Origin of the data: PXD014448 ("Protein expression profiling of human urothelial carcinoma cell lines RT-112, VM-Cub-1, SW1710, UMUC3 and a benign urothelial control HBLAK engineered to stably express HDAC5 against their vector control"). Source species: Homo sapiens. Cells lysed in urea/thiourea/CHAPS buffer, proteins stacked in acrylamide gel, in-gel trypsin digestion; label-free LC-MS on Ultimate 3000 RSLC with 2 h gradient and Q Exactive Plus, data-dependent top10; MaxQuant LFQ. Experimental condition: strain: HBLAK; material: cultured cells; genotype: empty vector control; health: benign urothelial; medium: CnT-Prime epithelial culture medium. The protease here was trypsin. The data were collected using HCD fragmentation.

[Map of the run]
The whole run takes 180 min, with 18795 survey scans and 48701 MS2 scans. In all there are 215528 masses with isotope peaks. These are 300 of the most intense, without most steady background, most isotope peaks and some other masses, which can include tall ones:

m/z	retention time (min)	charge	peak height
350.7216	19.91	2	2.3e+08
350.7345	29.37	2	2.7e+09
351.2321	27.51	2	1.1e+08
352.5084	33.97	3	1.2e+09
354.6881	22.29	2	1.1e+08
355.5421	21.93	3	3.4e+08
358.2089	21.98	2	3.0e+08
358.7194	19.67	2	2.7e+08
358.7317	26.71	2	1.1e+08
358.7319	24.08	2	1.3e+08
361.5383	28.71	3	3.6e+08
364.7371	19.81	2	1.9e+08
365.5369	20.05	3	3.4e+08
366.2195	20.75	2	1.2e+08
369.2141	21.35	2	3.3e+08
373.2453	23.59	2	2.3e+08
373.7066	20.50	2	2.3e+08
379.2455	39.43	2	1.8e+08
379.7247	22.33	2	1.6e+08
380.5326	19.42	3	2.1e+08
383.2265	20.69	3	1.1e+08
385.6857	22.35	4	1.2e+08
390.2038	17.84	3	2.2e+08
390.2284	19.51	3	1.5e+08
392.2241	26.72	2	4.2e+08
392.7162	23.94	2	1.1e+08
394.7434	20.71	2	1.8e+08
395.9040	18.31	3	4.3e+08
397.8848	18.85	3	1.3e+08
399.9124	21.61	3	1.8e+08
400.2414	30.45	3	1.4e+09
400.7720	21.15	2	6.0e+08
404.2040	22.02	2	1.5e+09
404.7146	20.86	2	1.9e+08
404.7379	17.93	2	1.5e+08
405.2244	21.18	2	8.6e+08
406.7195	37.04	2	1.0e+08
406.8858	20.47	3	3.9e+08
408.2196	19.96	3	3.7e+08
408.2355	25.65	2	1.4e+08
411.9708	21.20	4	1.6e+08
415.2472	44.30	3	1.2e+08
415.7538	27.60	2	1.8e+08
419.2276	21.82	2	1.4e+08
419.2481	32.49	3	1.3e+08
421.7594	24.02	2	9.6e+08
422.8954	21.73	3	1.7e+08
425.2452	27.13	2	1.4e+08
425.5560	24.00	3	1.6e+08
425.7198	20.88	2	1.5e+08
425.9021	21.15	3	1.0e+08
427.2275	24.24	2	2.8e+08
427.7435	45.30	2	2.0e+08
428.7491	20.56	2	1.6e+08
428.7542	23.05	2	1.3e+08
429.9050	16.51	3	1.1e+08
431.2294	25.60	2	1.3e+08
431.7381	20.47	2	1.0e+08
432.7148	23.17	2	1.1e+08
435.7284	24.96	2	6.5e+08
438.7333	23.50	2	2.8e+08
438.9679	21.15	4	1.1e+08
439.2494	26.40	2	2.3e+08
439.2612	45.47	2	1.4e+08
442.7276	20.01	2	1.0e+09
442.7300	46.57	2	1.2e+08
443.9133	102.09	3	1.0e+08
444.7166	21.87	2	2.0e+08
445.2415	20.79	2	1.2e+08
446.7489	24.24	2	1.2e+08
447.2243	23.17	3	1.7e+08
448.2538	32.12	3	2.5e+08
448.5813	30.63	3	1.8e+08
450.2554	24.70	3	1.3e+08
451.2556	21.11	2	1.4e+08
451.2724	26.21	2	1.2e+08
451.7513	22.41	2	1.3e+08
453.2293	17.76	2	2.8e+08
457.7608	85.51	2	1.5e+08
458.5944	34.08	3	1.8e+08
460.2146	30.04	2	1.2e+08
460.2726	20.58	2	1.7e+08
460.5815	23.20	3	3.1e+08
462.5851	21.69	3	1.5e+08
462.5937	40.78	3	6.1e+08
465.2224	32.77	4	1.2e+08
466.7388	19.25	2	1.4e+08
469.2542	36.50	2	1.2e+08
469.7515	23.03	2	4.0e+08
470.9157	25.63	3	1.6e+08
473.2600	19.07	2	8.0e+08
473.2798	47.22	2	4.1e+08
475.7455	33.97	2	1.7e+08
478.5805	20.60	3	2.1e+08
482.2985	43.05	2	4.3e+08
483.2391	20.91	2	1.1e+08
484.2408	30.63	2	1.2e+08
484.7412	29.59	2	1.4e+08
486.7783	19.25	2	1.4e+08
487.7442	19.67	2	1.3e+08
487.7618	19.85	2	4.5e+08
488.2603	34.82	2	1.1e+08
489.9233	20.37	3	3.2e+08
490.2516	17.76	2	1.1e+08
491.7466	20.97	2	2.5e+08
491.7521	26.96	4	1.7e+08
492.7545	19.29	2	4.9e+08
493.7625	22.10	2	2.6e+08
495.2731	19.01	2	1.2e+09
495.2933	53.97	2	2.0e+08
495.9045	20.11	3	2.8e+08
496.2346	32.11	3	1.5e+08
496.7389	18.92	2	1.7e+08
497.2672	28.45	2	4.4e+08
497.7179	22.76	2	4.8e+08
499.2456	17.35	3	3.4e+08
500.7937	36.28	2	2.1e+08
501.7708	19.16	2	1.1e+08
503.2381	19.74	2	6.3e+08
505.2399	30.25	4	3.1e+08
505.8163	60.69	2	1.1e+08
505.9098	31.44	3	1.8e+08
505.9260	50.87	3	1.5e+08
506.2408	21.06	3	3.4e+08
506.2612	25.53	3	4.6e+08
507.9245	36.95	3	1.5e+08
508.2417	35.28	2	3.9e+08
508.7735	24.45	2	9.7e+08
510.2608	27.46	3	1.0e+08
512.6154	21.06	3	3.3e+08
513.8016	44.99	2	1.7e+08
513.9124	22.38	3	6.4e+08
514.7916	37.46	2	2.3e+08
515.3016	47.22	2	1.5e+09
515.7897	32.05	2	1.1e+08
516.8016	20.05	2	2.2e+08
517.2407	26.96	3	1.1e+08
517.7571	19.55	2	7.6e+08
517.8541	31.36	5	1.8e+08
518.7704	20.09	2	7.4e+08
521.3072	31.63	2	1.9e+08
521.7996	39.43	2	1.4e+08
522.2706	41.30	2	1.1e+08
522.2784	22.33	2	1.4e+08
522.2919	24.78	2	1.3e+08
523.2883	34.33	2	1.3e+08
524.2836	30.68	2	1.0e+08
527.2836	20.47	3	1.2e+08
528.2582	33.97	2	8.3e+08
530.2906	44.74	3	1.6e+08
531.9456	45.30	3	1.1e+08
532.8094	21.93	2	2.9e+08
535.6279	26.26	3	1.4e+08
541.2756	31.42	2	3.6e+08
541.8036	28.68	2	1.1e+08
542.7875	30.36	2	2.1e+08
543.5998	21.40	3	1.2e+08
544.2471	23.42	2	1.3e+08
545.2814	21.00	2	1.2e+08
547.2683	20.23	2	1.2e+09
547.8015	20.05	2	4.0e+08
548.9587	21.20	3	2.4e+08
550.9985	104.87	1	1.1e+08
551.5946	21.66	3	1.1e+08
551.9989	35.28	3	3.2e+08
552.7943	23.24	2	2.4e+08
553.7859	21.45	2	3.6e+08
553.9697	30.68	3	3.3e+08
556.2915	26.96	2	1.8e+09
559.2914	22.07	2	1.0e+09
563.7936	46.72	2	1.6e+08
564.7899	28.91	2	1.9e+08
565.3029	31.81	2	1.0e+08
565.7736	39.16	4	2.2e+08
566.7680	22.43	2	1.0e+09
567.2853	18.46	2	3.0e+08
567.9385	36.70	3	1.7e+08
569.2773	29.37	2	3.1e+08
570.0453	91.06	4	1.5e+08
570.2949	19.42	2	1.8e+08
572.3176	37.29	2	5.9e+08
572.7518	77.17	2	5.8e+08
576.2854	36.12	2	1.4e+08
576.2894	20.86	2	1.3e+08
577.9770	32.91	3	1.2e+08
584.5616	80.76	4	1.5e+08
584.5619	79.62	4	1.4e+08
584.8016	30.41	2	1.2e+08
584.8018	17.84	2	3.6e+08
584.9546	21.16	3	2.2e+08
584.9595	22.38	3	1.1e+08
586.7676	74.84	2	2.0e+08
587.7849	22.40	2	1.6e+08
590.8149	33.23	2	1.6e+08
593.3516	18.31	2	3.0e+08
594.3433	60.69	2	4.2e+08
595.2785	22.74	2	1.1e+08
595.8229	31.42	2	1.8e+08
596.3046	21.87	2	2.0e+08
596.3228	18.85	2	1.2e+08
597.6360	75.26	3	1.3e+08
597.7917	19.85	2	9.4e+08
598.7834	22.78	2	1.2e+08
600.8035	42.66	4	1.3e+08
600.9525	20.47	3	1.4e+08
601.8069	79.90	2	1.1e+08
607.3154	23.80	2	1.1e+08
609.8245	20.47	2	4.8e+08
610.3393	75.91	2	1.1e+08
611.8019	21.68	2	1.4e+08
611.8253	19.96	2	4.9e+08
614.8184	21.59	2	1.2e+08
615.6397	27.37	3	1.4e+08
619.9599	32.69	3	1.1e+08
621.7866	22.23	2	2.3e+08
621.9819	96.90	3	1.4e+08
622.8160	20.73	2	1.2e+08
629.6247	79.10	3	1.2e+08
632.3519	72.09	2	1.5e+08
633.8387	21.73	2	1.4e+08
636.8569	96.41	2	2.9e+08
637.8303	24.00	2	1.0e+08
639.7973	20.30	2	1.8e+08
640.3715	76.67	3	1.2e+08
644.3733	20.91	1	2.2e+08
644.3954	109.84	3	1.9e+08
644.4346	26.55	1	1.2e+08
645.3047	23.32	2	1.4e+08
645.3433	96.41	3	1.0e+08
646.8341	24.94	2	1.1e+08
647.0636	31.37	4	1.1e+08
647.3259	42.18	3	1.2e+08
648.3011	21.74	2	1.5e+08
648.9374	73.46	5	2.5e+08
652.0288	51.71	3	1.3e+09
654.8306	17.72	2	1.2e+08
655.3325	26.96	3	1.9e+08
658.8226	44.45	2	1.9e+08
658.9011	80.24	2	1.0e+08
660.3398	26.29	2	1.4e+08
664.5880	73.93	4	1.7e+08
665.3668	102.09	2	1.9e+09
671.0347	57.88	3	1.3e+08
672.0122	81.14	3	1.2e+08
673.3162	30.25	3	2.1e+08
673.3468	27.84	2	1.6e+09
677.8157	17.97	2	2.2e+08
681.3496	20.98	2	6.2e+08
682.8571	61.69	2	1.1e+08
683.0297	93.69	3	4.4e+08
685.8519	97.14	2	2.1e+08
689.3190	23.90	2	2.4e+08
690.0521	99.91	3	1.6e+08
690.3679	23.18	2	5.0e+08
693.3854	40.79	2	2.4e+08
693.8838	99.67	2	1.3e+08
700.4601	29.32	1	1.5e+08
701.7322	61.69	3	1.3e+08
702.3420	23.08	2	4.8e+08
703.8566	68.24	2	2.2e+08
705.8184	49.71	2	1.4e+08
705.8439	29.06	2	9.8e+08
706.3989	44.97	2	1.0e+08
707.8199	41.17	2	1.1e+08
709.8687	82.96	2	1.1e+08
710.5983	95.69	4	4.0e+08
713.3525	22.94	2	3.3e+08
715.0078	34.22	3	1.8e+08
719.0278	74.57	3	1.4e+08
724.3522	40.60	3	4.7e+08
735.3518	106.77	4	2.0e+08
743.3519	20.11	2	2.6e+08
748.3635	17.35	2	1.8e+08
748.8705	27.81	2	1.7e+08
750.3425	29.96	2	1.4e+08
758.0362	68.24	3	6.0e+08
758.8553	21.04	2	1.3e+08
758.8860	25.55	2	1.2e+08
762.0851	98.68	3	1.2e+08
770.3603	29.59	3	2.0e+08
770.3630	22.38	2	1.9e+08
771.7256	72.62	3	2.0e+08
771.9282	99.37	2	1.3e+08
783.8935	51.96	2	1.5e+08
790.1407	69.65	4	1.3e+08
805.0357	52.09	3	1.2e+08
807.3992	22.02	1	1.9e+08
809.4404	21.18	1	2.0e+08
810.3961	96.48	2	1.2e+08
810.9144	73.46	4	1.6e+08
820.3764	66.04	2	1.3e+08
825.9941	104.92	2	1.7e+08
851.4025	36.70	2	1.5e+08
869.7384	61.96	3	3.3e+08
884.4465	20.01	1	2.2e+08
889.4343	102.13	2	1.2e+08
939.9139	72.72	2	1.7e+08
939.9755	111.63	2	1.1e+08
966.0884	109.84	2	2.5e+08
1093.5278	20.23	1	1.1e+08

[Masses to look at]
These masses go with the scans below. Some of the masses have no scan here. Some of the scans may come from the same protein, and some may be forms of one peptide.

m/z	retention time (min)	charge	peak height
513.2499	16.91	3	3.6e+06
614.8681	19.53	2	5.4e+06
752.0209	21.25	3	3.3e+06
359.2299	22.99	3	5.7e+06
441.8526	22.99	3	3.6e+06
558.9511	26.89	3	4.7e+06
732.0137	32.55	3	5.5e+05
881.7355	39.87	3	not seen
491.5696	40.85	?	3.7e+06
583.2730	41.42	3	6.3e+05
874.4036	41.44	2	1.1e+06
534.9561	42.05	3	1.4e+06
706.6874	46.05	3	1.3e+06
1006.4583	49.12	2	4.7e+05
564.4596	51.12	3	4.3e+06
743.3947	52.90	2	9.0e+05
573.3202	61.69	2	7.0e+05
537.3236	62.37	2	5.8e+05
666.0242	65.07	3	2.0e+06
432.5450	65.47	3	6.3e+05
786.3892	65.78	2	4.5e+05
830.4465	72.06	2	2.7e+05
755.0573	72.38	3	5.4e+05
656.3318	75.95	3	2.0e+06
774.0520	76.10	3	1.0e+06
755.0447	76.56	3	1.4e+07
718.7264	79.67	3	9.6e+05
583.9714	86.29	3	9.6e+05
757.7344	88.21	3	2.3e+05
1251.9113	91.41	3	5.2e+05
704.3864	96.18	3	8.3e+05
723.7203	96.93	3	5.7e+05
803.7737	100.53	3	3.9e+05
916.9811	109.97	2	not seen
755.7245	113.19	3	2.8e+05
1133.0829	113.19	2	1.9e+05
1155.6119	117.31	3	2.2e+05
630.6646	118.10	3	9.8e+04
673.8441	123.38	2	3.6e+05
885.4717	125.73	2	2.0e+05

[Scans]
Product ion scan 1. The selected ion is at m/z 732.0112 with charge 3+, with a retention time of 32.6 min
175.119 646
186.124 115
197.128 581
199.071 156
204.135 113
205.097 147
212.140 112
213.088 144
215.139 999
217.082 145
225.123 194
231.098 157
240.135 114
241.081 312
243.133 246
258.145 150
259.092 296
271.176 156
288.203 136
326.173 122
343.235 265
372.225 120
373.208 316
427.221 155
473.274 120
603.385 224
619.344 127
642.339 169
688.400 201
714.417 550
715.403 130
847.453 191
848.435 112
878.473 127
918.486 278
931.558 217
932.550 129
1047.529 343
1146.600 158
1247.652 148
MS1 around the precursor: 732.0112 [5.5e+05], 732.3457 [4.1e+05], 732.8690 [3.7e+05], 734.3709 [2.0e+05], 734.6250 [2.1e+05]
Best hit: EIEEESETTVEADLTDKQK
Confidence: fairly high, 90%
Interpreted peaks: 215.139 -> a2; 225.123 -> b2-H2O; 243.133 -> b2; 258.145 -> y2-NH3; 619.344 -> y5; 714.417 -> y6-H2O; 715.403 -> y6-NH3; 847.453 -> y7; 918.486 -> y8; 1047.529 -> y9; 1146.600 -> y10; 1247.652 -> y11

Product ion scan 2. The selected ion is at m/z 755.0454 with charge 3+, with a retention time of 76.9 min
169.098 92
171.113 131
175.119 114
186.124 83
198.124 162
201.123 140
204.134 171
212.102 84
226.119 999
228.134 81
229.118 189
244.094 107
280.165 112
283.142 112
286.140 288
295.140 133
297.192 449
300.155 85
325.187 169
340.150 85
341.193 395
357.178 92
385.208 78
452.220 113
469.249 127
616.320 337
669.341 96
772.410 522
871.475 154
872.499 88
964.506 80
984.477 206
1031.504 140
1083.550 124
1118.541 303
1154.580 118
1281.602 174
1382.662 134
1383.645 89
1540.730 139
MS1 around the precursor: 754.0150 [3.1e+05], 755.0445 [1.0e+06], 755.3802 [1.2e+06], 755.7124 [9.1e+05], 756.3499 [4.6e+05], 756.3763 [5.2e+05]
Best hit: GPAVGIDLGTTYSC[+57.0215]VGVFQHGK
Confidence: high, 99%
Interpreted peaks: 169.098 -> internal PA; 171.113 -> internal AV; 186.124 -> y2-H2O; 198.124 -> a3; 201.123 -> internal ID-CO; 204.134 -> y2; 226.119 -> b3; 228.134 -> internal AVG; 229.118 -> internal ID; 286.140 -> internal GID; 297.192 -> a4; 325.187 -> b4; 341.193 -> y3; 385.208 -> internal VGID; 469.249 -> y4; 616.320 -> y5; 772.410 -> y7; 871.475 -> y8; 964.506 -> b11-H2O; 1031.504 -> y9; 1118.541 -> y10; 1281.602 -> y11; 1382.662 -> y12; 1540.730 -> y14

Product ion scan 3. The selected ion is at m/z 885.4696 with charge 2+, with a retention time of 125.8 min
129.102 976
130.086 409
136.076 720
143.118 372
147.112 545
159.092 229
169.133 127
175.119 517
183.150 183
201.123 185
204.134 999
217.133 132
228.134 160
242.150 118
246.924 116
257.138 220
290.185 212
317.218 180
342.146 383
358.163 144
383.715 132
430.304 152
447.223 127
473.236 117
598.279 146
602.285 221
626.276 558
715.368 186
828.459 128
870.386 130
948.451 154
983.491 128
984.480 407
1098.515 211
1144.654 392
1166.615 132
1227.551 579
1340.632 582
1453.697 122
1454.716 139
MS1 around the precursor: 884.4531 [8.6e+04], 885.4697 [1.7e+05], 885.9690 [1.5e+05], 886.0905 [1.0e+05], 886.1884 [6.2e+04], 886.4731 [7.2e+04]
Best hit: C[+39.9949]VVFHPFLDEILIGK
Confidence: medium, 70%
Interpreted peaks: 129.102 -> y1-H2O; 130.086 -> y1-NH3; 147.112 -> y1; 204.134 -> y2; 317.218 -> y3; 342.146 -> b3; 358.163 -> internal LDE; 430.304 -> y4; 473.236 -> internal PFLD; 598.279 -> a5; 602.285 -> internal PFLDE; 626.276 -> b5; 715.368 -> internal PFLDEI; 870.386 -> b7; 983.491 -> b8; 1098.515 -> b9; 1144.654 -> y10; 1227.551 -> b10; 1340.632 -> b11; 1453.697 -> b12

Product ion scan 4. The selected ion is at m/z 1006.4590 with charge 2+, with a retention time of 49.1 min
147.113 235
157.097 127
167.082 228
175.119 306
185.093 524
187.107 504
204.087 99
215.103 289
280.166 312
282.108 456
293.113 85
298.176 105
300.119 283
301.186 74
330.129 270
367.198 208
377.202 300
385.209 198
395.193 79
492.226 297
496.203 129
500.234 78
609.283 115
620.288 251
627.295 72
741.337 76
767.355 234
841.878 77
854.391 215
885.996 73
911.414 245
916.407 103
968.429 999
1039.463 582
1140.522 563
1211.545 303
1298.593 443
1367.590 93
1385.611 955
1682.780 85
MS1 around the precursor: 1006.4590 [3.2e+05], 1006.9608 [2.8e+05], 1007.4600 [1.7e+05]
Best hit: DVDPSLSSATAGGSFQDTEK
Confidence: high, 99%
Interpreted peaks: 147.113 -> y1; 157.097 -> internal PS-CO; 167.082 -> internal PS-H2O; 185.093 -> internal PS; 187.107 -> a2; 215.103 -> b2; 280.166 -> internal PSL-H2O; 282.108 -> internal DPS-H2O; 298.176 -> internal PSL; 300.119 -> internal DPS; 330.129 -> b3; 377.202 -> y3; 385.209 -> internal PSLS; 492.226 -> y4; 496.203 -> b5-H2O; 609.283 -> b6-H2O; 620.288 -> y5; 627.295 -> b6; 741.337 -> y15-NH3(2+); 767.355 -> y6; 854.391 -> y7; 911.414 -> y8; 968.429 -> y9; 1039.463 -> y10; 1140.522 -> y11; 1211.545 -> y12; 1298.593 -> y13; 1367.590 -> y14-H2O; 1385.611 -> y14; 1682.780 -> y17

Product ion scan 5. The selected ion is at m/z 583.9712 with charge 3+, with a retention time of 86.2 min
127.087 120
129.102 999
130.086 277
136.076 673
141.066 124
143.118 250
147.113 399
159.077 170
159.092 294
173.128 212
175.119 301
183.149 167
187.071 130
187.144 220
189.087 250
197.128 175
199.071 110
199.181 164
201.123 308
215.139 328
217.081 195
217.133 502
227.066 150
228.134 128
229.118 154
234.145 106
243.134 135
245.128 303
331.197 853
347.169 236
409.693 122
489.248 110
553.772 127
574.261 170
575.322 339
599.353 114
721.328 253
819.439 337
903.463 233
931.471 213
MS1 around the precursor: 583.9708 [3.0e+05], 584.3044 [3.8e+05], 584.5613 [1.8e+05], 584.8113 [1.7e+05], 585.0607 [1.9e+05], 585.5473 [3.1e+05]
Best hit: SESNRFPLPFPFPSK
Confidence: high, 99%
Interpreted peaks: 129.102 -> y1-H2O; 130.086 -> y1-NH3; 147.113 -> y1; 189.087 -> a2; 199.071 -> b2-H2O; 217.081 -> b2; 234.145 -> y2; 331.197 -> y3; 409.693 -> b7(2+); 489.248 -> internal PFPF; 574.261 -> b5; 575.322 -> y5; 721.328 -> b6; 819.439 -> y7; 931.471 -> b8

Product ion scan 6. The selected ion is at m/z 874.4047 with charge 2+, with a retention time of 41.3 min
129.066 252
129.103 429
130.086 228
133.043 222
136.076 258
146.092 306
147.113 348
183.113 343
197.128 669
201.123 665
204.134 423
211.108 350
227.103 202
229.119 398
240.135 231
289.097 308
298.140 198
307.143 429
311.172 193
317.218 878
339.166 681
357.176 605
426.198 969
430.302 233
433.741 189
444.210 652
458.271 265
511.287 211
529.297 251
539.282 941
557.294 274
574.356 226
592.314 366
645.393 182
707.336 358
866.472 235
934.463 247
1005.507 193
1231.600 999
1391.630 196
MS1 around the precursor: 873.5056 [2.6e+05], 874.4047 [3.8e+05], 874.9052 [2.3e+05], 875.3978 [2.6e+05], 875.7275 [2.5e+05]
Best hit: EVQC[+57.0215]PEANIDTALC[+57.0215]K
Confidence: high, 99%
Interpreted peaks: 129.103 -> y1-H2O; 130.086 -> y1-NH3; 133.043 -> immonium C(cam); 147.113 -> y1; 201.123 -> a2; 211.108 -> b2-H2O; 229.119 -> b2; 298.140 -> internal PEA; 307.143 -> y2; 339.166 -> b3-H2O; 357.176 -> b3; 444.210 -> internal NIDT; 592.314 -> y5; 707.336 -> y6; 934.463 -> y8; 1005.507 -> y9; 1231.600 -> y11; 1391.630 -> y12

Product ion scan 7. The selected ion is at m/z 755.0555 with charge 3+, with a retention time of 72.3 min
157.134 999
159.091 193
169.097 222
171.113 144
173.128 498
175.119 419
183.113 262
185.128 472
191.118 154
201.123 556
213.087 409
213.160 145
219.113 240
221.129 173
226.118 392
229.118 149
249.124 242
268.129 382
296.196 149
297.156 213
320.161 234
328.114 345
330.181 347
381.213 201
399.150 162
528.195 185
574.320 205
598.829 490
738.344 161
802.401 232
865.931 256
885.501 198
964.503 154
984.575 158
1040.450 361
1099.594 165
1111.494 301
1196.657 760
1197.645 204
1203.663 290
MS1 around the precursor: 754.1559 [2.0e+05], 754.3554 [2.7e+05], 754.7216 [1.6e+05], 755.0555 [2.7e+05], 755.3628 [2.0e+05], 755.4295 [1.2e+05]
Best hit: unknown

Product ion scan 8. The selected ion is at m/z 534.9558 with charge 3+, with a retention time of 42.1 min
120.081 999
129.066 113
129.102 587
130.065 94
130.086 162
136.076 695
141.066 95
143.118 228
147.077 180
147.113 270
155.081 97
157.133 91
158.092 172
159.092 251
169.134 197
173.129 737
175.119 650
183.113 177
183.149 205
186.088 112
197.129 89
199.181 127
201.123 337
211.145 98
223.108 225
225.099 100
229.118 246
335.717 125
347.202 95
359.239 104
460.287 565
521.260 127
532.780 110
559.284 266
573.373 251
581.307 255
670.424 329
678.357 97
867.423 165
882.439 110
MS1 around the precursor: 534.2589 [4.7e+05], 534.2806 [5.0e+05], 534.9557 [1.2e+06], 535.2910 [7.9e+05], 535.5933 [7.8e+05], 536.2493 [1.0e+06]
Best hit: LDNEKEGFPITAIR
Confidence: fairly high, 90%
Interpreted peaks: 120.081 -> immonium F; 158.092 -> y1-NH3; 175.119 -> y1; 201.123 -> a2; 229.118 -> b2; 335.717 -> y6(2+); 359.239 -> y3; 460.287 -> y4; 573.373 -> y5; 670.424 -> y6

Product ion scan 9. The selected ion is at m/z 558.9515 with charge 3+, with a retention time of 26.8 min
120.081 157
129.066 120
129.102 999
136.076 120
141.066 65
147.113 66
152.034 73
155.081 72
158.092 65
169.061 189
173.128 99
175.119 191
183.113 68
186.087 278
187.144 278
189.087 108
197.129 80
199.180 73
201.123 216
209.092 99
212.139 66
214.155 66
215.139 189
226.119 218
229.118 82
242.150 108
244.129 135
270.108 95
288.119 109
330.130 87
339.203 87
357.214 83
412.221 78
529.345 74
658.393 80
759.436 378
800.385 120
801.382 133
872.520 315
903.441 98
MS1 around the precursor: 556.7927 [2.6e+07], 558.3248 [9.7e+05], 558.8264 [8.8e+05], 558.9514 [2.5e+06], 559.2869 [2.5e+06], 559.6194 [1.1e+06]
Best hit: KDLDNAEEKADALNK as its M+1 isotope
Confidence: medium, 65%
Also possible: DKPASENSEEKLISK, very low, 5%
More than one sequence is compatible with the scan.
Interpreted peaks for the leading candidate: 129.102 -> y1-H2O; 147.113 -> y1; 226.119 -> b2-H2O; 244.129 -> b2; 339.203 -> b3-H2O; 357.214 -> b3; 759.436 -> y7

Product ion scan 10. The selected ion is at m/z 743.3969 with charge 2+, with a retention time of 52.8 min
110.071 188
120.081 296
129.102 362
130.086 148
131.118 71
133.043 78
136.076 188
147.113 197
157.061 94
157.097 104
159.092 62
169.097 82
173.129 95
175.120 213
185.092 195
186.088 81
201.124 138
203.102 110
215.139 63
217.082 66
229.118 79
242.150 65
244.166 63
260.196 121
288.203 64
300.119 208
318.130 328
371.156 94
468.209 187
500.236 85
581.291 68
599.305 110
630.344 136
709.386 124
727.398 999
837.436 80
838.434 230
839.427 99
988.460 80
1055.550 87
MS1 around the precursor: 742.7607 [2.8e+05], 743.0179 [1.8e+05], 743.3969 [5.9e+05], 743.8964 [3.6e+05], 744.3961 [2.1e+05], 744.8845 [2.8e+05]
Best hit: TTDLSIQPPSADLK
Confidence: fairly high, 90%
Interpreted peaks: 129.102 -> y1-H2O; 130.086 -> y1-NH3; 147.113 -> y1; 173.129 -> internal LS-CO; 185.092 -> b2-H2O; 201.124 -> internal LS; 203.102 -> b2; 217.082 -> internal TD; 229.118 -> internal DL; 242.150 -> internal IQ; 260.196 -> y2; 300.119 -> b3-H2O; 318.130 -> b3; 371.156 -> internal PSAD; 468.209 -> internal PPSAD; 500.236 -> b5-H2O; 581.291 -> internal PPSADL; 630.344 -> y6; 709.386 -> y7-H2O; 727.398 -> y7; 838.434 -> b8-H2O

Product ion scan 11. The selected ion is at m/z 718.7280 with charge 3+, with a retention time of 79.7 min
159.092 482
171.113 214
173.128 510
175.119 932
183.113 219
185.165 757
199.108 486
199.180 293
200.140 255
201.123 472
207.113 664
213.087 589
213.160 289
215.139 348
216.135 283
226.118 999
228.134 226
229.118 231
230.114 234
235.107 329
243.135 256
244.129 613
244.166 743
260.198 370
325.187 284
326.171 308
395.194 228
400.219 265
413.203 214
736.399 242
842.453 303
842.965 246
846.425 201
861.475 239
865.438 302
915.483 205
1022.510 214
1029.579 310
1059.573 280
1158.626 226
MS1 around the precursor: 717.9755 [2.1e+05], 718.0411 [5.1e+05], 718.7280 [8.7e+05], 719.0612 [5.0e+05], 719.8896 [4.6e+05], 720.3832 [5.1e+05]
Best hit: [+57.0215]-VSVGAPDLSLEASEGSIKLPK
Confidence: low, 40%
Interpreted peaks: 216.135 -> a2; 226.118 -> b2-H2O; 228.134 -> internal VGA; 244.129 -> b2; 244.166 -> y2; 325.187 -> b3-H2O; 326.171 -> internal PDL; 400.219 -> b4; 413.203 -> internal PDLS; 842.453 -> y16(2+); 865.438 -> b9-H2O; 1029.579 -> y10; 1158.626 -> y11

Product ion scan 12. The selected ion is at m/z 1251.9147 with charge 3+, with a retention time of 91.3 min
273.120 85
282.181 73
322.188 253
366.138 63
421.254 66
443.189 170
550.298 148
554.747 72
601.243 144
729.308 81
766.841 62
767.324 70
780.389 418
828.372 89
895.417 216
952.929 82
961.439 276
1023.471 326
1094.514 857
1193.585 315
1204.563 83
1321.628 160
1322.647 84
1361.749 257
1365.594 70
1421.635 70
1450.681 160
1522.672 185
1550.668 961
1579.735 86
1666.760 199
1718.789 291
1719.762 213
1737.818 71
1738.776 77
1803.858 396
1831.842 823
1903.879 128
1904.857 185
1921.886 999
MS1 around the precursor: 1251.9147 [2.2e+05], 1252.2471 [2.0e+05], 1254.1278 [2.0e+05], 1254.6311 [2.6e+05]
Best hit: none found

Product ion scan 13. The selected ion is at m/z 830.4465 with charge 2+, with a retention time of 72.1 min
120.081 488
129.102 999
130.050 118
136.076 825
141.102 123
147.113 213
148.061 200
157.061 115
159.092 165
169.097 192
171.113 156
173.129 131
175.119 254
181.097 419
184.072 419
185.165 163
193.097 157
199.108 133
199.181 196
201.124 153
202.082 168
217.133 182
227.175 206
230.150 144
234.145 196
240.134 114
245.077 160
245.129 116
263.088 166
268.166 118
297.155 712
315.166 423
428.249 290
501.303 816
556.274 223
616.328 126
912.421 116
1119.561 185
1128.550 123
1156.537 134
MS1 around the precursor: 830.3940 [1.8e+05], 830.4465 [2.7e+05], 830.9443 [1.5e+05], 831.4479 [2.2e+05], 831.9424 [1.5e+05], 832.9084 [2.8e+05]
Best hit: [+57.0215]-GSLLIDSSTIDPAVSK
Confidence: medium, 75%
Interpreted peaks: 129.102 -> y1-H2O; 147.113 -> y1; 184.072 -> b2-H2O; 202.082 -> b2; 234.145 -> y2; 268.166 -> internal PAV; 297.155 -> b3-H2O; 315.166 -> b3; 428.249 -> b4; 501.303 -> y5; 616.328 -> y6; 1119.561 -> y11

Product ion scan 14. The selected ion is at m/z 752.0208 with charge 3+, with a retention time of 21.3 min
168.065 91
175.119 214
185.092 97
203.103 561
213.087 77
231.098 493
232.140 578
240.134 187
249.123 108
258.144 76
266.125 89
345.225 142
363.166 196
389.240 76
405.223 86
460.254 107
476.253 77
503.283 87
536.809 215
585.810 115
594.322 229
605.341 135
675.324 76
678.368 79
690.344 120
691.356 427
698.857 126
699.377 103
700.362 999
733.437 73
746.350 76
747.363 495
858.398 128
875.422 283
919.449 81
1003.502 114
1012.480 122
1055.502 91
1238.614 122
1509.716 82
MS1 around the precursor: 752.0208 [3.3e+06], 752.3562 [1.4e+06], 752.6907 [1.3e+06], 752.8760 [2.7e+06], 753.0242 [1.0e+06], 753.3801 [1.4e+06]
Best hit: TEADAEKTFEEKQGTEIDGR
Confidence: high, 99%
Interpreted peaks: 175.119 -> y1; 203.103 -> a2; 213.087 -> b2-H2O; 231.098 -> b2; 232.140 -> y2; 240.134 -> internal EK-H2O; 249.123 -> internal TF; 258.144 -> internal EK; 460.254 -> y4; 675.324 -> y18(3+); 690.344 -> y6; 746.350 -> prec-NH3(3+); 747.363 -> y7; 858.398 -> y8-NH3; 875.422 -> y8; 919.449 -> y16(2+); 1012.480 -> y18(2+); 1509.716 -> y13

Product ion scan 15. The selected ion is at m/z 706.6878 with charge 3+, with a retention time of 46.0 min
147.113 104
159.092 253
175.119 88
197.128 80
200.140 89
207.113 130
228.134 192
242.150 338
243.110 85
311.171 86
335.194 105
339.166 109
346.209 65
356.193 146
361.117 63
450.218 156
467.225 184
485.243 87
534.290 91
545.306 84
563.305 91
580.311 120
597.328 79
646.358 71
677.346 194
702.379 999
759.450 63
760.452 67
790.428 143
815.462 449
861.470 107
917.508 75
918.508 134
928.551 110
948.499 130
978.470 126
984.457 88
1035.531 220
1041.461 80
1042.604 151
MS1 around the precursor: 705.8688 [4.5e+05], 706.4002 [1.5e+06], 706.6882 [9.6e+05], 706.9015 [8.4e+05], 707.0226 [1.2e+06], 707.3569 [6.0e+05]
Best hit: GSGGEWKGPQVSSALNLDTSK
Confidence: high, 99%
Interpreted peaks: 147.113 -> y1; 159.092 -> y3-H2O(2+); 335.194 -> y3; 450.218 -> y4; 563.305 -> y5; 677.346 -> y6; 790.428 -> y7; 861.470 -> y8; 948.499 -> y9; 984.457 -> b10; 1035.531 -> y10

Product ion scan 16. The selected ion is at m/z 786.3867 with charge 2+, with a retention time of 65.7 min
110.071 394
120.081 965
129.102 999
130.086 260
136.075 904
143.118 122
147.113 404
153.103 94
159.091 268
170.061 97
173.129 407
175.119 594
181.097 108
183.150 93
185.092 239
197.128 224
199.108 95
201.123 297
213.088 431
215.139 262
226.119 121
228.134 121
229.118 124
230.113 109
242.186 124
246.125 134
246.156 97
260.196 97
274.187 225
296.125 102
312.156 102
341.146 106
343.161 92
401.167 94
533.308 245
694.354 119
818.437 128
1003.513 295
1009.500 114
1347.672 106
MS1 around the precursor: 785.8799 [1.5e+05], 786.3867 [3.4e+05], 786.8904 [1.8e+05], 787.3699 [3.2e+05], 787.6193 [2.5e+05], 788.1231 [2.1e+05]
Best hit: [+57.0215]-APDVEGQGLDWSLK
Confidence: medium, 70%
Interpreted peaks: 129.102 -> y1-H2O; 130.086 -> y1-NH3; 147.113 -> y1; 159.091 -> immonium W; 226.119 -> b2; 242.186 -> y2-H2O; 260.196 -> y2; 341.146 -> b3; 533.308 -> y4; 818.437 -> y7; 1003.513 -> y9

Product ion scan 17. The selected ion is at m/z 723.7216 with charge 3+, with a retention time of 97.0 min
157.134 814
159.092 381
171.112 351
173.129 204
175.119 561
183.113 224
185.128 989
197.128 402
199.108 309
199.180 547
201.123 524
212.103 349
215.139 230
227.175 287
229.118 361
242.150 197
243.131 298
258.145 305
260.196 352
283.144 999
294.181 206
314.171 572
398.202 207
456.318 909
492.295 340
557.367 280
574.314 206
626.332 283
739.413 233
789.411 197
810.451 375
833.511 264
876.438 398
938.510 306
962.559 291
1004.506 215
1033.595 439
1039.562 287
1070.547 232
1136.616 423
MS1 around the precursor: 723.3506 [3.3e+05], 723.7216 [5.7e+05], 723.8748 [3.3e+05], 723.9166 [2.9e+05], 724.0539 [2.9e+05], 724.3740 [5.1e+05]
Best hit: IIEYSVYLAIQSSQAGGELK
Confidence: fairly high, 90%
Interpreted peaks: 199.180 -> a2; 227.175 -> b2; 260.196 -> y2; 574.314 -> y6; 789.411 -> y8; 876.438 -> y9; 1004.506 -> y10

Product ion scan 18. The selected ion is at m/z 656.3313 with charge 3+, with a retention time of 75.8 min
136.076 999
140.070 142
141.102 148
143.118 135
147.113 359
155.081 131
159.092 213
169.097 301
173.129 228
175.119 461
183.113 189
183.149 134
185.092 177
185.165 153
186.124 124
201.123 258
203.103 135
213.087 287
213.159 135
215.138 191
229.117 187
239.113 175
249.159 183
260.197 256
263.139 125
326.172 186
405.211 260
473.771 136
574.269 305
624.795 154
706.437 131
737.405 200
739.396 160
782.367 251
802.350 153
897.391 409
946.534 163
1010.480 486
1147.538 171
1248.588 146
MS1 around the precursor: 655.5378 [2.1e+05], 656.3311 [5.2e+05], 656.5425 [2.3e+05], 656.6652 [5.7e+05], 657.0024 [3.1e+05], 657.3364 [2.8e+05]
Best hit: ETLVYLTHLDYVDTER
Confidence: fairly high, 90%
Interpreted peaks: 136.076 -> immonium Y; 175.119 -> y1; 185.165 -> internal LV-CO; 201.123 -> internal LD-CO; 203.103 -> a2; 213.087 -> b2-H2O; 213.159 -> internal LV; 215.138 -> internal TL; 229.117 -> internal LD; 239.113 -> internal TH; 263.139 -> internal VY; 326.172 -> b3-H2O; 405.211 -> y3; 574.269 -> y9(2+); 624.795 -> y10(2+); 782.367 -> y6; 897.391 -> y7; 1010.480 -> y8; 1147.538 -> y9; 1248.588 -> y10

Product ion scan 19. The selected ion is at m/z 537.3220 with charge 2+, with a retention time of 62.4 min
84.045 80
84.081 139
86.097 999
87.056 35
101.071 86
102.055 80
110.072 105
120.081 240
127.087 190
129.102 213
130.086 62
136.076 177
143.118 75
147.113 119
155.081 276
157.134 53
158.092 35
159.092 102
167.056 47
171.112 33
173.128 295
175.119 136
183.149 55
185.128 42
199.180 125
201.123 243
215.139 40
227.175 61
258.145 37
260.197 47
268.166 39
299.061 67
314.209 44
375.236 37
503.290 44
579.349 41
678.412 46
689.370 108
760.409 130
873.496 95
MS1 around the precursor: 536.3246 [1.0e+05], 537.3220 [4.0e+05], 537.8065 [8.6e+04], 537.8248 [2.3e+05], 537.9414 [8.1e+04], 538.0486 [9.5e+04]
Best hit: GPLQVAFTIK
Confidence: high, 99%
Interpreted peaks: 84.045 -> immonium Q-NH3; 84.081 -> immonium K-NH3; 86.097 -> immonium L/I; 101.071 -> immonium Q; 120.081 -> immonium F; 127.087 -> a2; 129.102 -> y1-H2O; 130.086 -> y1-NH3; 143.118 -> internal VA-CO; 147.113 -> y1; 155.081 -> b2; 171.112 -> internal VA; 215.139 -> internal TI; 260.197 -> y2; 268.166 -> b3; 579.349 -> y5; 678.412 -> y6

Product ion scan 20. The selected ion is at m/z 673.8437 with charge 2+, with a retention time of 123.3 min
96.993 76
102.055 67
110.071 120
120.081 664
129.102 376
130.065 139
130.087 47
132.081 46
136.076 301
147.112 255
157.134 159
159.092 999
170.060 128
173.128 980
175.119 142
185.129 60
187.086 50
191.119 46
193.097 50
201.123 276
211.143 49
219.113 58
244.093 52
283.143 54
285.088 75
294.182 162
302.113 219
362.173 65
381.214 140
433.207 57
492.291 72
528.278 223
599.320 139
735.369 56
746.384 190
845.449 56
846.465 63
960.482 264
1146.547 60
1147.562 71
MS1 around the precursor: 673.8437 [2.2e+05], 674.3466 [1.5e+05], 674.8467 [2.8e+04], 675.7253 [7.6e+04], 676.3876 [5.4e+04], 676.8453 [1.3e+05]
Best hit: SLWDVFAFSFK
Confidence: high, 99%
Interpreted peaks: 120.081 -> immonium F; 129.102 -> y1-H2O; 130.087 -> y1-NH3; 147.112 -> y1; 159.092 -> immonium W; 173.128 -> a2; 191.119 -> internal FA-CO; 201.123 -> b2; 219.113 -> internal FA; 294.182 -> y2; 302.113 -> internal WD; 362.173 -> internal DVF; 381.214 -> y3; 433.207 -> internal DVFA; 528.278 -> y4; 599.320 -> y5; 746.384 -> y6; 845.449 -> y7; 960.482 -> y8; 1146.547 -> y9

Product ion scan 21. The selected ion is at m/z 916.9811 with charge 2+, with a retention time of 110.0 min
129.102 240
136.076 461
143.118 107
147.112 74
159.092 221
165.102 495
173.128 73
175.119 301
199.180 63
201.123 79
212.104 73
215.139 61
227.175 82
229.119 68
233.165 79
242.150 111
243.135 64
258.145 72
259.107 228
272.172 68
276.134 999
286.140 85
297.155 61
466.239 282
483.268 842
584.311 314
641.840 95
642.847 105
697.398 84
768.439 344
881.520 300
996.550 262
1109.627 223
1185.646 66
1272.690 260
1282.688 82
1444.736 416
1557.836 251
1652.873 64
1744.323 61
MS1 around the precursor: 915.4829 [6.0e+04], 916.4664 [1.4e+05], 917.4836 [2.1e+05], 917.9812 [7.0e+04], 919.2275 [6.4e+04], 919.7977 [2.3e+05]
Best hit: FQIGDYLDIAITPPNR
Confidence: high, 99%
Interpreted peaks: 136.076 -> immonium Y; 175.119 -> y1; 201.123 -> internal LD-CO; 212.104 -> internal PN; 215.139 -> internal IT; 229.119 -> internal LD; 242.150 -> internal QI; 259.107 -> b2-NH3; 276.134 -> b2; 286.140 -> internal IGD; 466.239 -> y4-NH3; 483.268 -> y4; 584.311 -> y5; 697.398 -> y6; 768.439 -> y7; 881.520 -> y8; 996.550 -> y9; 1109.627 -> y10; 1272.690 -> y11; 1444.736 -> y13; 1557.836 -> y14

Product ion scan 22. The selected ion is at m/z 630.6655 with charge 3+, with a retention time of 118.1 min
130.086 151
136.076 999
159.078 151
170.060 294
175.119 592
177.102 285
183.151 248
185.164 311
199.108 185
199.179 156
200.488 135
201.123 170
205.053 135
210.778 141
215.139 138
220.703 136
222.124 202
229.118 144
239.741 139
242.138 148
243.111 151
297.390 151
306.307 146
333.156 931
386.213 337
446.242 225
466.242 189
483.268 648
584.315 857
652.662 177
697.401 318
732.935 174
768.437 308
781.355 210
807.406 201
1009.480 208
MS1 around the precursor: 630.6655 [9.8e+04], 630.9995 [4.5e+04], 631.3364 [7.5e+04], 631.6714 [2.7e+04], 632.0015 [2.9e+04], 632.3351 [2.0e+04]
Compared with scan 21, this peptide measures about 57.03 Da heavier. The peaks in common include that scan's y1, y4, y5, y6 and y7. Moved by the same mass: that scan's b2 to 333.156.
Best hit: [+57.0215]-FQIGDYLDIAITPPNR
Confidence: medium, 75%
Interpreted peaks: 136.076 -> immonium Y; 175.119 -> y1; 177.102 -> a1; 199.108 -> internal TP; 201.123 -> internal LD-CO; 215.139 -> internal IT; 229.118 -> internal LD; 242.138 -> y4(2+); 333.156 -> b2; 386.213 -> y3; 446.242 -> b3; 466.242 -> y4-NH3; 483.268 -> y4; 584.315 -> y5; 697.401 -> y6; 768.437 -> y7; 781.355 -> b6

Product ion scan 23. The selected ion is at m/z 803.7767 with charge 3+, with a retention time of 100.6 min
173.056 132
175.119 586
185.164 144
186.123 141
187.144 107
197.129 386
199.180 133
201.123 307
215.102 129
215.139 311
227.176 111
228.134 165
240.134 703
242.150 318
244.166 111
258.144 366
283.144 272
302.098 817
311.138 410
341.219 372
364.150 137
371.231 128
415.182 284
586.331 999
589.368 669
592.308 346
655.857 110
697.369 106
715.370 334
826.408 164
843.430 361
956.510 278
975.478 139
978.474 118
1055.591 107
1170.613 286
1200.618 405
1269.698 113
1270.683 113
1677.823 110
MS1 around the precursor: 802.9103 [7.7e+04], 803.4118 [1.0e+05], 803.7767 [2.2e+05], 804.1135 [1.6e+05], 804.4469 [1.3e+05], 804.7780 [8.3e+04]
Best hit: N[+0.9840]GEILQISVGKVDVIQEPGLSGR
Confidence: fairly high, 95%
Interpreted peaks: 173.056 -> b2; 175.119 -> y1; 186.123 -> internal GK; 199.180 -> internal IL-CO; 201.123 -> internal IS; 215.102 -> internal VD; 227.176 -> internal IL; 240.134 -> internal GLS-H2O; 242.150 -> internal LQ; 258.144 -> internal GLS; 302.098 -> b3; 341.219 -> internal VIQ; 415.182 -> b4; 586.331 -> y6; 697.369 -> y7-H2O; 715.370 -> y7; 826.408 -> y8-NH3; 843.430 -> y8; 956.510 -> y9; 1055.591 -> y10; 1170.613 -> y11

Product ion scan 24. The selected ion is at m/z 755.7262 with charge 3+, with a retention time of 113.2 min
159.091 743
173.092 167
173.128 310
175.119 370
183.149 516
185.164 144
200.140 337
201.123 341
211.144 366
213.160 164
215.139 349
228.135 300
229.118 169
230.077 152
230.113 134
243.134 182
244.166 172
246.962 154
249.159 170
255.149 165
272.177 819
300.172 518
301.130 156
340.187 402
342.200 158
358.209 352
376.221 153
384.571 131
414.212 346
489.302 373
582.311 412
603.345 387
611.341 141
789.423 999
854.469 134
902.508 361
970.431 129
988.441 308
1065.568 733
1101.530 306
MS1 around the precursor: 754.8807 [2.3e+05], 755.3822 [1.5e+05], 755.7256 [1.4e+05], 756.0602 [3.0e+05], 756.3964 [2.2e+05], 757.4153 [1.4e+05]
Best hit: WIVSGSEDNLVYIWNLQTK
Confidence: high, 99%
Interpreted peaks: 159.091 -> immonium W; 185.164 -> internal IV-CO; 200.140 -> internal NL-CO; 213.160 -> internal IV; 228.135 -> internal NL; 230.077 -> internal DN; 230.113 -> internal QT; 272.177 -> a2; 300.172 -> b2; 301.130 -> internal WN; 358.209 -> y3-H2O; 376.221 -> y3; 414.212 -> internal IWN; 489.302 -> y4; 603.345 -> y5; 789.423 -> y6; 902.508 -> y7; 970.431 -> b9-H2O; 988.441 -> b9; 1065.568 -> y8; 1101.530 -> b10

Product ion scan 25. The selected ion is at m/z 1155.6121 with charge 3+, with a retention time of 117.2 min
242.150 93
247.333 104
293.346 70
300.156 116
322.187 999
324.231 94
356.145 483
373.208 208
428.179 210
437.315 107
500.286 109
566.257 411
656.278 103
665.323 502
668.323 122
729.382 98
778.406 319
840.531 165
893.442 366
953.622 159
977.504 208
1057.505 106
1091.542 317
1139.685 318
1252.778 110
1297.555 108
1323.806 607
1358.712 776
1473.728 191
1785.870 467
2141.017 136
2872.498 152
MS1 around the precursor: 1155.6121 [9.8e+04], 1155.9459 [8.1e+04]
Best hit: KFLQPLLIGELAPEEPSQDGPLNAQLVEDFR as its M+1 isotope
Confidence: fairly high, 90%
Interpreted peaks: 242.150 -> internal LQ; 300.156 -> internal IGE; 322.187 -> y2; 324.231 -> internal PLL; 356.145 -> internal PEE; 428.179 -> internal PSQD; 437.315 -> internal PLLI; 500.286 -> b4-NH3; 566.257 -> y4; 665.323 -> y5; 778.406 -> y6; 840.531 -> b7; 893.442 -> y16(2+); 953.622 -> b8; 977.504 -> y8; 1091.542 -> y9; 1139.685 -> b10; 1252.778 -> b11; 1323.806 -> b12; 1358.712 -> y12; 1473.728 -> y13; 1785.870 -> y16; 2141.017 -> y19

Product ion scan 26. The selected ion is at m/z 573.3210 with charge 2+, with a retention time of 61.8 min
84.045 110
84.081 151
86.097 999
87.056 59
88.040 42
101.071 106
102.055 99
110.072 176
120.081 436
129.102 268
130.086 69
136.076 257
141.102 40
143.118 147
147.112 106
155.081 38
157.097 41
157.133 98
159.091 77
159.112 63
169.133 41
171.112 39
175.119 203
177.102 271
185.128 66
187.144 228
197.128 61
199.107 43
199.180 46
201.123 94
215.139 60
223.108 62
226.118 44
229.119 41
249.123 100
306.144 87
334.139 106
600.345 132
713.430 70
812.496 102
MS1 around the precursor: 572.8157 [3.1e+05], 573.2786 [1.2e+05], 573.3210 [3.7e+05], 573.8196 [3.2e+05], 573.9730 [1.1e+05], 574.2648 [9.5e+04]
Best hit: [+57.0215]-FEVIPQSIR
Confidence: medium, 70%
Interpreted peaks: 84.045 -> immonium E-H2O; 86.097 -> immonium L/I; 101.071 -> immonium Q; 102.055 -> immonium E; 120.081 -> immonium F; 175.119 -> y1; 177.102 -> a1; 201.123 -> internal SI; 226.118 -> internal PQ; 229.119 -> internal EV; 306.144 -> a2; 334.139 -> b2; 600.345 -> y5; 713.430 -> y6; 812.496 -> y7

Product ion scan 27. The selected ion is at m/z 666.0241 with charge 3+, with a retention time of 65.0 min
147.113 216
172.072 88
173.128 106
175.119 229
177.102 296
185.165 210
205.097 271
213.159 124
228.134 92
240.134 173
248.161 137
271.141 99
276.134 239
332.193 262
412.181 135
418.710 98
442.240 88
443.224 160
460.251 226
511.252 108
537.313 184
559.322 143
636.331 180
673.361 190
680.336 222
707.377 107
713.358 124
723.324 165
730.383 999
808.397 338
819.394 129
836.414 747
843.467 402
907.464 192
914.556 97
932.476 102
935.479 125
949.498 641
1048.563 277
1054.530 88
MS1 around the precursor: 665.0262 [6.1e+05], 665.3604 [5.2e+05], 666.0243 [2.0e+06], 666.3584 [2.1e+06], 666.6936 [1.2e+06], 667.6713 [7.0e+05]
Best hit: [+57.0215]-LPDMLNAEIVLGNVQNAK
Confidence: very low, 30%
Interpreted peaks: 147.113 -> y1; 271.141 -> internal GNV; 332.193 -> y3; 442.240 -> y4-H2O; 443.224 -> y4-NH3; 460.251 -> y4; 559.322 -> y5; 673.361 -> y6; 713.358 -> y7-NH3; 730.383 -> y7; 843.467 -> y8; 1054.530 -> b9

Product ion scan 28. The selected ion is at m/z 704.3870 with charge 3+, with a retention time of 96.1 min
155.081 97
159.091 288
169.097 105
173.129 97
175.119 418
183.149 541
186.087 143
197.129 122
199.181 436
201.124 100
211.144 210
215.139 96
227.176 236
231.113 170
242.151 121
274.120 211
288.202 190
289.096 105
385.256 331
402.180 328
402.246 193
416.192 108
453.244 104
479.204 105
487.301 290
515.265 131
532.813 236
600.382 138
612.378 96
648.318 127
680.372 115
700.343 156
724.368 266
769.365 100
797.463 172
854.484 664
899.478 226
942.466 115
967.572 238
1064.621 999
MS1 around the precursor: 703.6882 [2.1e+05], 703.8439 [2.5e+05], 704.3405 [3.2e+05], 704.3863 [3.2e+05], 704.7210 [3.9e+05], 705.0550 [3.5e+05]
Best hit: LC[+57.0215]QIGQFTVPLGGQQVPLR
Confidence: high, 99%
Interpreted peaks: 173.129 -> internal TV-CO; 175.119 -> y1; 183.149 -> internal PL-CO; 186.087 -> internal GQ; 197.129 -> internal VP; 201.124 -> internal TV; 211.144 -> internal PL; 242.151 -> internal QI; 274.120 -> b2; 288.202 -> y2; 289.096 -> internal C[+57.0215]Q; 385.256 -> y3; 402.180 -> b3; 453.244 -> internal QQVP; 515.265 -> b4; 532.813 -> y10(2+); 612.378 -> y5; 700.343 -> b6; 797.463 -> y7; 854.484 -> y8; 967.572 -> y9; 1064.621 -> y10

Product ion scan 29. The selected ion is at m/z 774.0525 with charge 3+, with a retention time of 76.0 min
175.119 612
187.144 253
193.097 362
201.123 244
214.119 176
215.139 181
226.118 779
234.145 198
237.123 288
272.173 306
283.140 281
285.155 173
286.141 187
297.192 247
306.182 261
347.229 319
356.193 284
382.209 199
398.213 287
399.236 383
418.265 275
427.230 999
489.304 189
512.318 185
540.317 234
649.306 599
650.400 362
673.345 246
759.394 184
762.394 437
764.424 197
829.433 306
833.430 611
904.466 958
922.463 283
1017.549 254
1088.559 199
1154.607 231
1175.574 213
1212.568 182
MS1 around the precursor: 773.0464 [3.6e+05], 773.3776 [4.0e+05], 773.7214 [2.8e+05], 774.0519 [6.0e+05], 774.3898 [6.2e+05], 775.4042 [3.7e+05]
Best hit: GPAVGIDLGTTYSC[+57.0215]VGVFQH[+57.0215]GK
Confidence: very low, 35%
Interpreted peaks: 226.118 -> b3; 382.209 -> b5; 398.213 -> y3; 673.345 -> y5; 829.433 -> y7; 1175.574 -> y10

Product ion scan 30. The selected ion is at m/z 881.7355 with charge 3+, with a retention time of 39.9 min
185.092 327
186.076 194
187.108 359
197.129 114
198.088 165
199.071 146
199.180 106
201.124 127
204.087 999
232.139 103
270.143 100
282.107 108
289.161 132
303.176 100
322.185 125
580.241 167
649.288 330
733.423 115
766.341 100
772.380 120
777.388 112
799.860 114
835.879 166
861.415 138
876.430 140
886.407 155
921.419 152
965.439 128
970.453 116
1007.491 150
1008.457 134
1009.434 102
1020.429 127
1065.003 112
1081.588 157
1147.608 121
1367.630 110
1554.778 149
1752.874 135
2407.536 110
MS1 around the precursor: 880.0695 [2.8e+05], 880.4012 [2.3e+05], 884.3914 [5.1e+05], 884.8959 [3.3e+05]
Best hit: DVDPSLSSATAGGSFQDTEKASSDGGR as its M+1 isotope
Confidence: fairly high, 90%
Interpreted peaks: 187.108 -> a2; 232.139 -> y2; 289.161 -> y3; 649.288 -> y7; 777.388 -> y8; 799.860 -> y16(2+); 921.419 -> y19(2+); 1007.491 -> y10; 1008.457 -> y21(2+); 1065.003 -> y22(2+)

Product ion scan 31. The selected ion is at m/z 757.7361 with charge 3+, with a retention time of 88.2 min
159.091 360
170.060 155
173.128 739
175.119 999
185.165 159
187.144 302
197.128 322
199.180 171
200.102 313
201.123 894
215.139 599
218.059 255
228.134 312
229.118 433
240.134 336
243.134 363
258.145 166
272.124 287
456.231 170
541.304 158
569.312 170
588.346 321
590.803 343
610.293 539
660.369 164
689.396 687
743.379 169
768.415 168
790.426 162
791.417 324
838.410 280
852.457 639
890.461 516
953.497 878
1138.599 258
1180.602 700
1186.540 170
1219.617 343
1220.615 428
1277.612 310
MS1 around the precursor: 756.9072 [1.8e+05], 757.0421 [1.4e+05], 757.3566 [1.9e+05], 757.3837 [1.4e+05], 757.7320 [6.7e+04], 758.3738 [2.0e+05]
Best hit: KGFVEVTELTDVTYTSNLVR
Confidence: fairly high, 90%
Interpreted peaks: 175.119 -> y1; 588.346 -> y5; 660.369 -> b6; 689.396 -> y6; 852.457 -> y7; 890.461 -> b8; 953.497 -> y8; 1219.617 -> b11; 1220.615 -> b11 13C

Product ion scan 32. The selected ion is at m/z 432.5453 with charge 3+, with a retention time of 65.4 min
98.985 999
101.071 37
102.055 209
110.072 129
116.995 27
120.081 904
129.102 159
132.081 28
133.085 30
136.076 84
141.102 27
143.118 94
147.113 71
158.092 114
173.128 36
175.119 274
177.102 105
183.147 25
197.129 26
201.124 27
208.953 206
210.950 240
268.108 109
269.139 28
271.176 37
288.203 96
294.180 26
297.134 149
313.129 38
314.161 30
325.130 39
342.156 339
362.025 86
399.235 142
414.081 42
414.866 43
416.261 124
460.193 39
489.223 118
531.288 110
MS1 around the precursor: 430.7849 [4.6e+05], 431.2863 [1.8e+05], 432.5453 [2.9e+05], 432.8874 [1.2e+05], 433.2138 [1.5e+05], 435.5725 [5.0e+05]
Best hit: [+57.0215]-FHFFEDQLR
Confidence: low, 55%
Also possible: FH[+57.0215]FFEDQLR, very low, 20%
The doubt is over which residue is modified.
Interpreted peaks for the leading candidate: 101.071 -> immonium Q; 102.055 -> immonium E; 110.072 -> immonium H; 120.081 -> immonium F; 158.092 -> y1-NH3; 175.119 -> y1; 177.102 -> a1; 271.176 -> y2-NH3; 288.203 -> y2; 314.161 -> a2; 342.156 -> b2; 399.235 -> y3-NH3; 416.261 -> y3; 489.223 -> b3; 531.288 -> y4

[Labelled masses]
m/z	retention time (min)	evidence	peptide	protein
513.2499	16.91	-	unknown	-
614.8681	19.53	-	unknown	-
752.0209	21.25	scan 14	TEADAEKTFEEKQGTEIDGR	NCL
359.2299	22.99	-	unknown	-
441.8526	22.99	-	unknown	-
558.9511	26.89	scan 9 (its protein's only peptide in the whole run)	KDLDNAEEKADALNK as its M+1 isotope (uncertain)	RABGAP1, if the peptide is right (rests on one peptide)
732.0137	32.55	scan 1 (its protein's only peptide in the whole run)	EIEEESETTVEADLTDKQK	MTA3 (rests on one peptide)
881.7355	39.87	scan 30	DVDPSLSSATAGGSFQDTEKASSDGGR as its M+1 isotope	AHNAK2
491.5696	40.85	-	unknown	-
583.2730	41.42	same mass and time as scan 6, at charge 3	EVQC[+57.0215]PEANIDTALC[+57.0215]K	AHNAK2
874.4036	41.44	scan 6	EVQC[+57.0215]PEANIDTALC[+57.0215]K	AHNAK2
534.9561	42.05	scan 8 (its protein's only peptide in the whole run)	LDNEKEGFPITAIR	CDK12 (or a close relative) (rests on one peptide)
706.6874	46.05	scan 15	GSGGEWKGPQVSSALNLDTSK	AHNAK
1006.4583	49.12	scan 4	DVDPSLSSATAGGSFQDTEK	AHNAK2
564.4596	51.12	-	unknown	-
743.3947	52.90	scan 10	TTDLSIQPPSADLK	AHNAK2
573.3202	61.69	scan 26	[+57.0215]-FEVIPQSIR (uncertain)	TM9SF4, if the peptide is right
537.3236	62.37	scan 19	GPLQVAFTIK	FDXR
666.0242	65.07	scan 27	[+57.0215]-LPDMLNAEIVLGNVQNAK (only a guess)	SNRNP200, if the peptide is right
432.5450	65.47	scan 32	[+57.0215]-FHFFEDQLR (uncertain)	OCIAD2, if the peptide is right
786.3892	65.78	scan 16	[+57.0215]-APDVEGQGLDWSLK (uncertain)	AHNAK, if the peptide is right
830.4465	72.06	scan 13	[+57.0215]-GSLLIDSSTIDPAVSK (uncertain)	HIBADH, if the peptide is right
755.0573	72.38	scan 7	unknown	-
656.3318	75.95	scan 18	ETLVYLTHLDYVDTER	XPO1
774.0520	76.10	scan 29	GPAVGIDLGTTYSC[+57.0215]VGVFQH[+57.0215]GK (only a guess)	HSPA8, if the peptide is right
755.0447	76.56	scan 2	GPAVGIDLGTTYSC[+57.0215]VGVFQHGK	HSPA8
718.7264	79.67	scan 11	[+57.0215]-VSVGAPDLSLEASEGSIKLPK (only a guess)	AHNAK, if the peptide is right
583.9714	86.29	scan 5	SESNRFPLPFPFPSK	INTS14
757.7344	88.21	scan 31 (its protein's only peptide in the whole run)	KGFVEVTELTDVTYTSNLVR	DNAJC16 (rests on one peptide)
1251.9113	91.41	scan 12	unknown	-
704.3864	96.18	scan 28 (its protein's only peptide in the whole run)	LC[+57.0215]QIGQFTVPLGGQQVPLR	IFI35 (rests on one peptide)
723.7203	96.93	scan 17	IIEYSVYLAIQSSQAGGELK	HCFC1
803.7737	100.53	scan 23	N[+0.9840]GEILQISVGKVDVIQEPGLSGR	TMX4
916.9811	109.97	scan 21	FQIGDYLDIAITPPNR	SAP18
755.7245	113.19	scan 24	WIVSGSEDNLVYIWNLQTK	WDR5 (or a close relative)
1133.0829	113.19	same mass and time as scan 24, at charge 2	WIVSGSEDNLVYIWNLQTK	WDR5 (or a close relative)
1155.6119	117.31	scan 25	KFLQPLLIGELAPEEPSQDGPLNAQLVEDFR as its M+1 isotope	FADS3
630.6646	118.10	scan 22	[+57.0215]-FQIGDYLDIAITPPNR (uncertain)	SAP18, if the peptide is right
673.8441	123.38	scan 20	SLWDVFAFSFK	CNTNAP1
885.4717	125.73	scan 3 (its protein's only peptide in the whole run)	C[+39.9949]VVFHPFLDEILIGK (uncertain)	POLR3H, if the peptide is right (rests on one peptide)

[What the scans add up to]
- Scans 4, 6, 10 and 30: 4 peptides of Protein AHNAK2 (AHNAK2, Q8IVF2). These scans cover residues 2033-2046, 5044-5070 and 5412-5426 of its 5795 residues.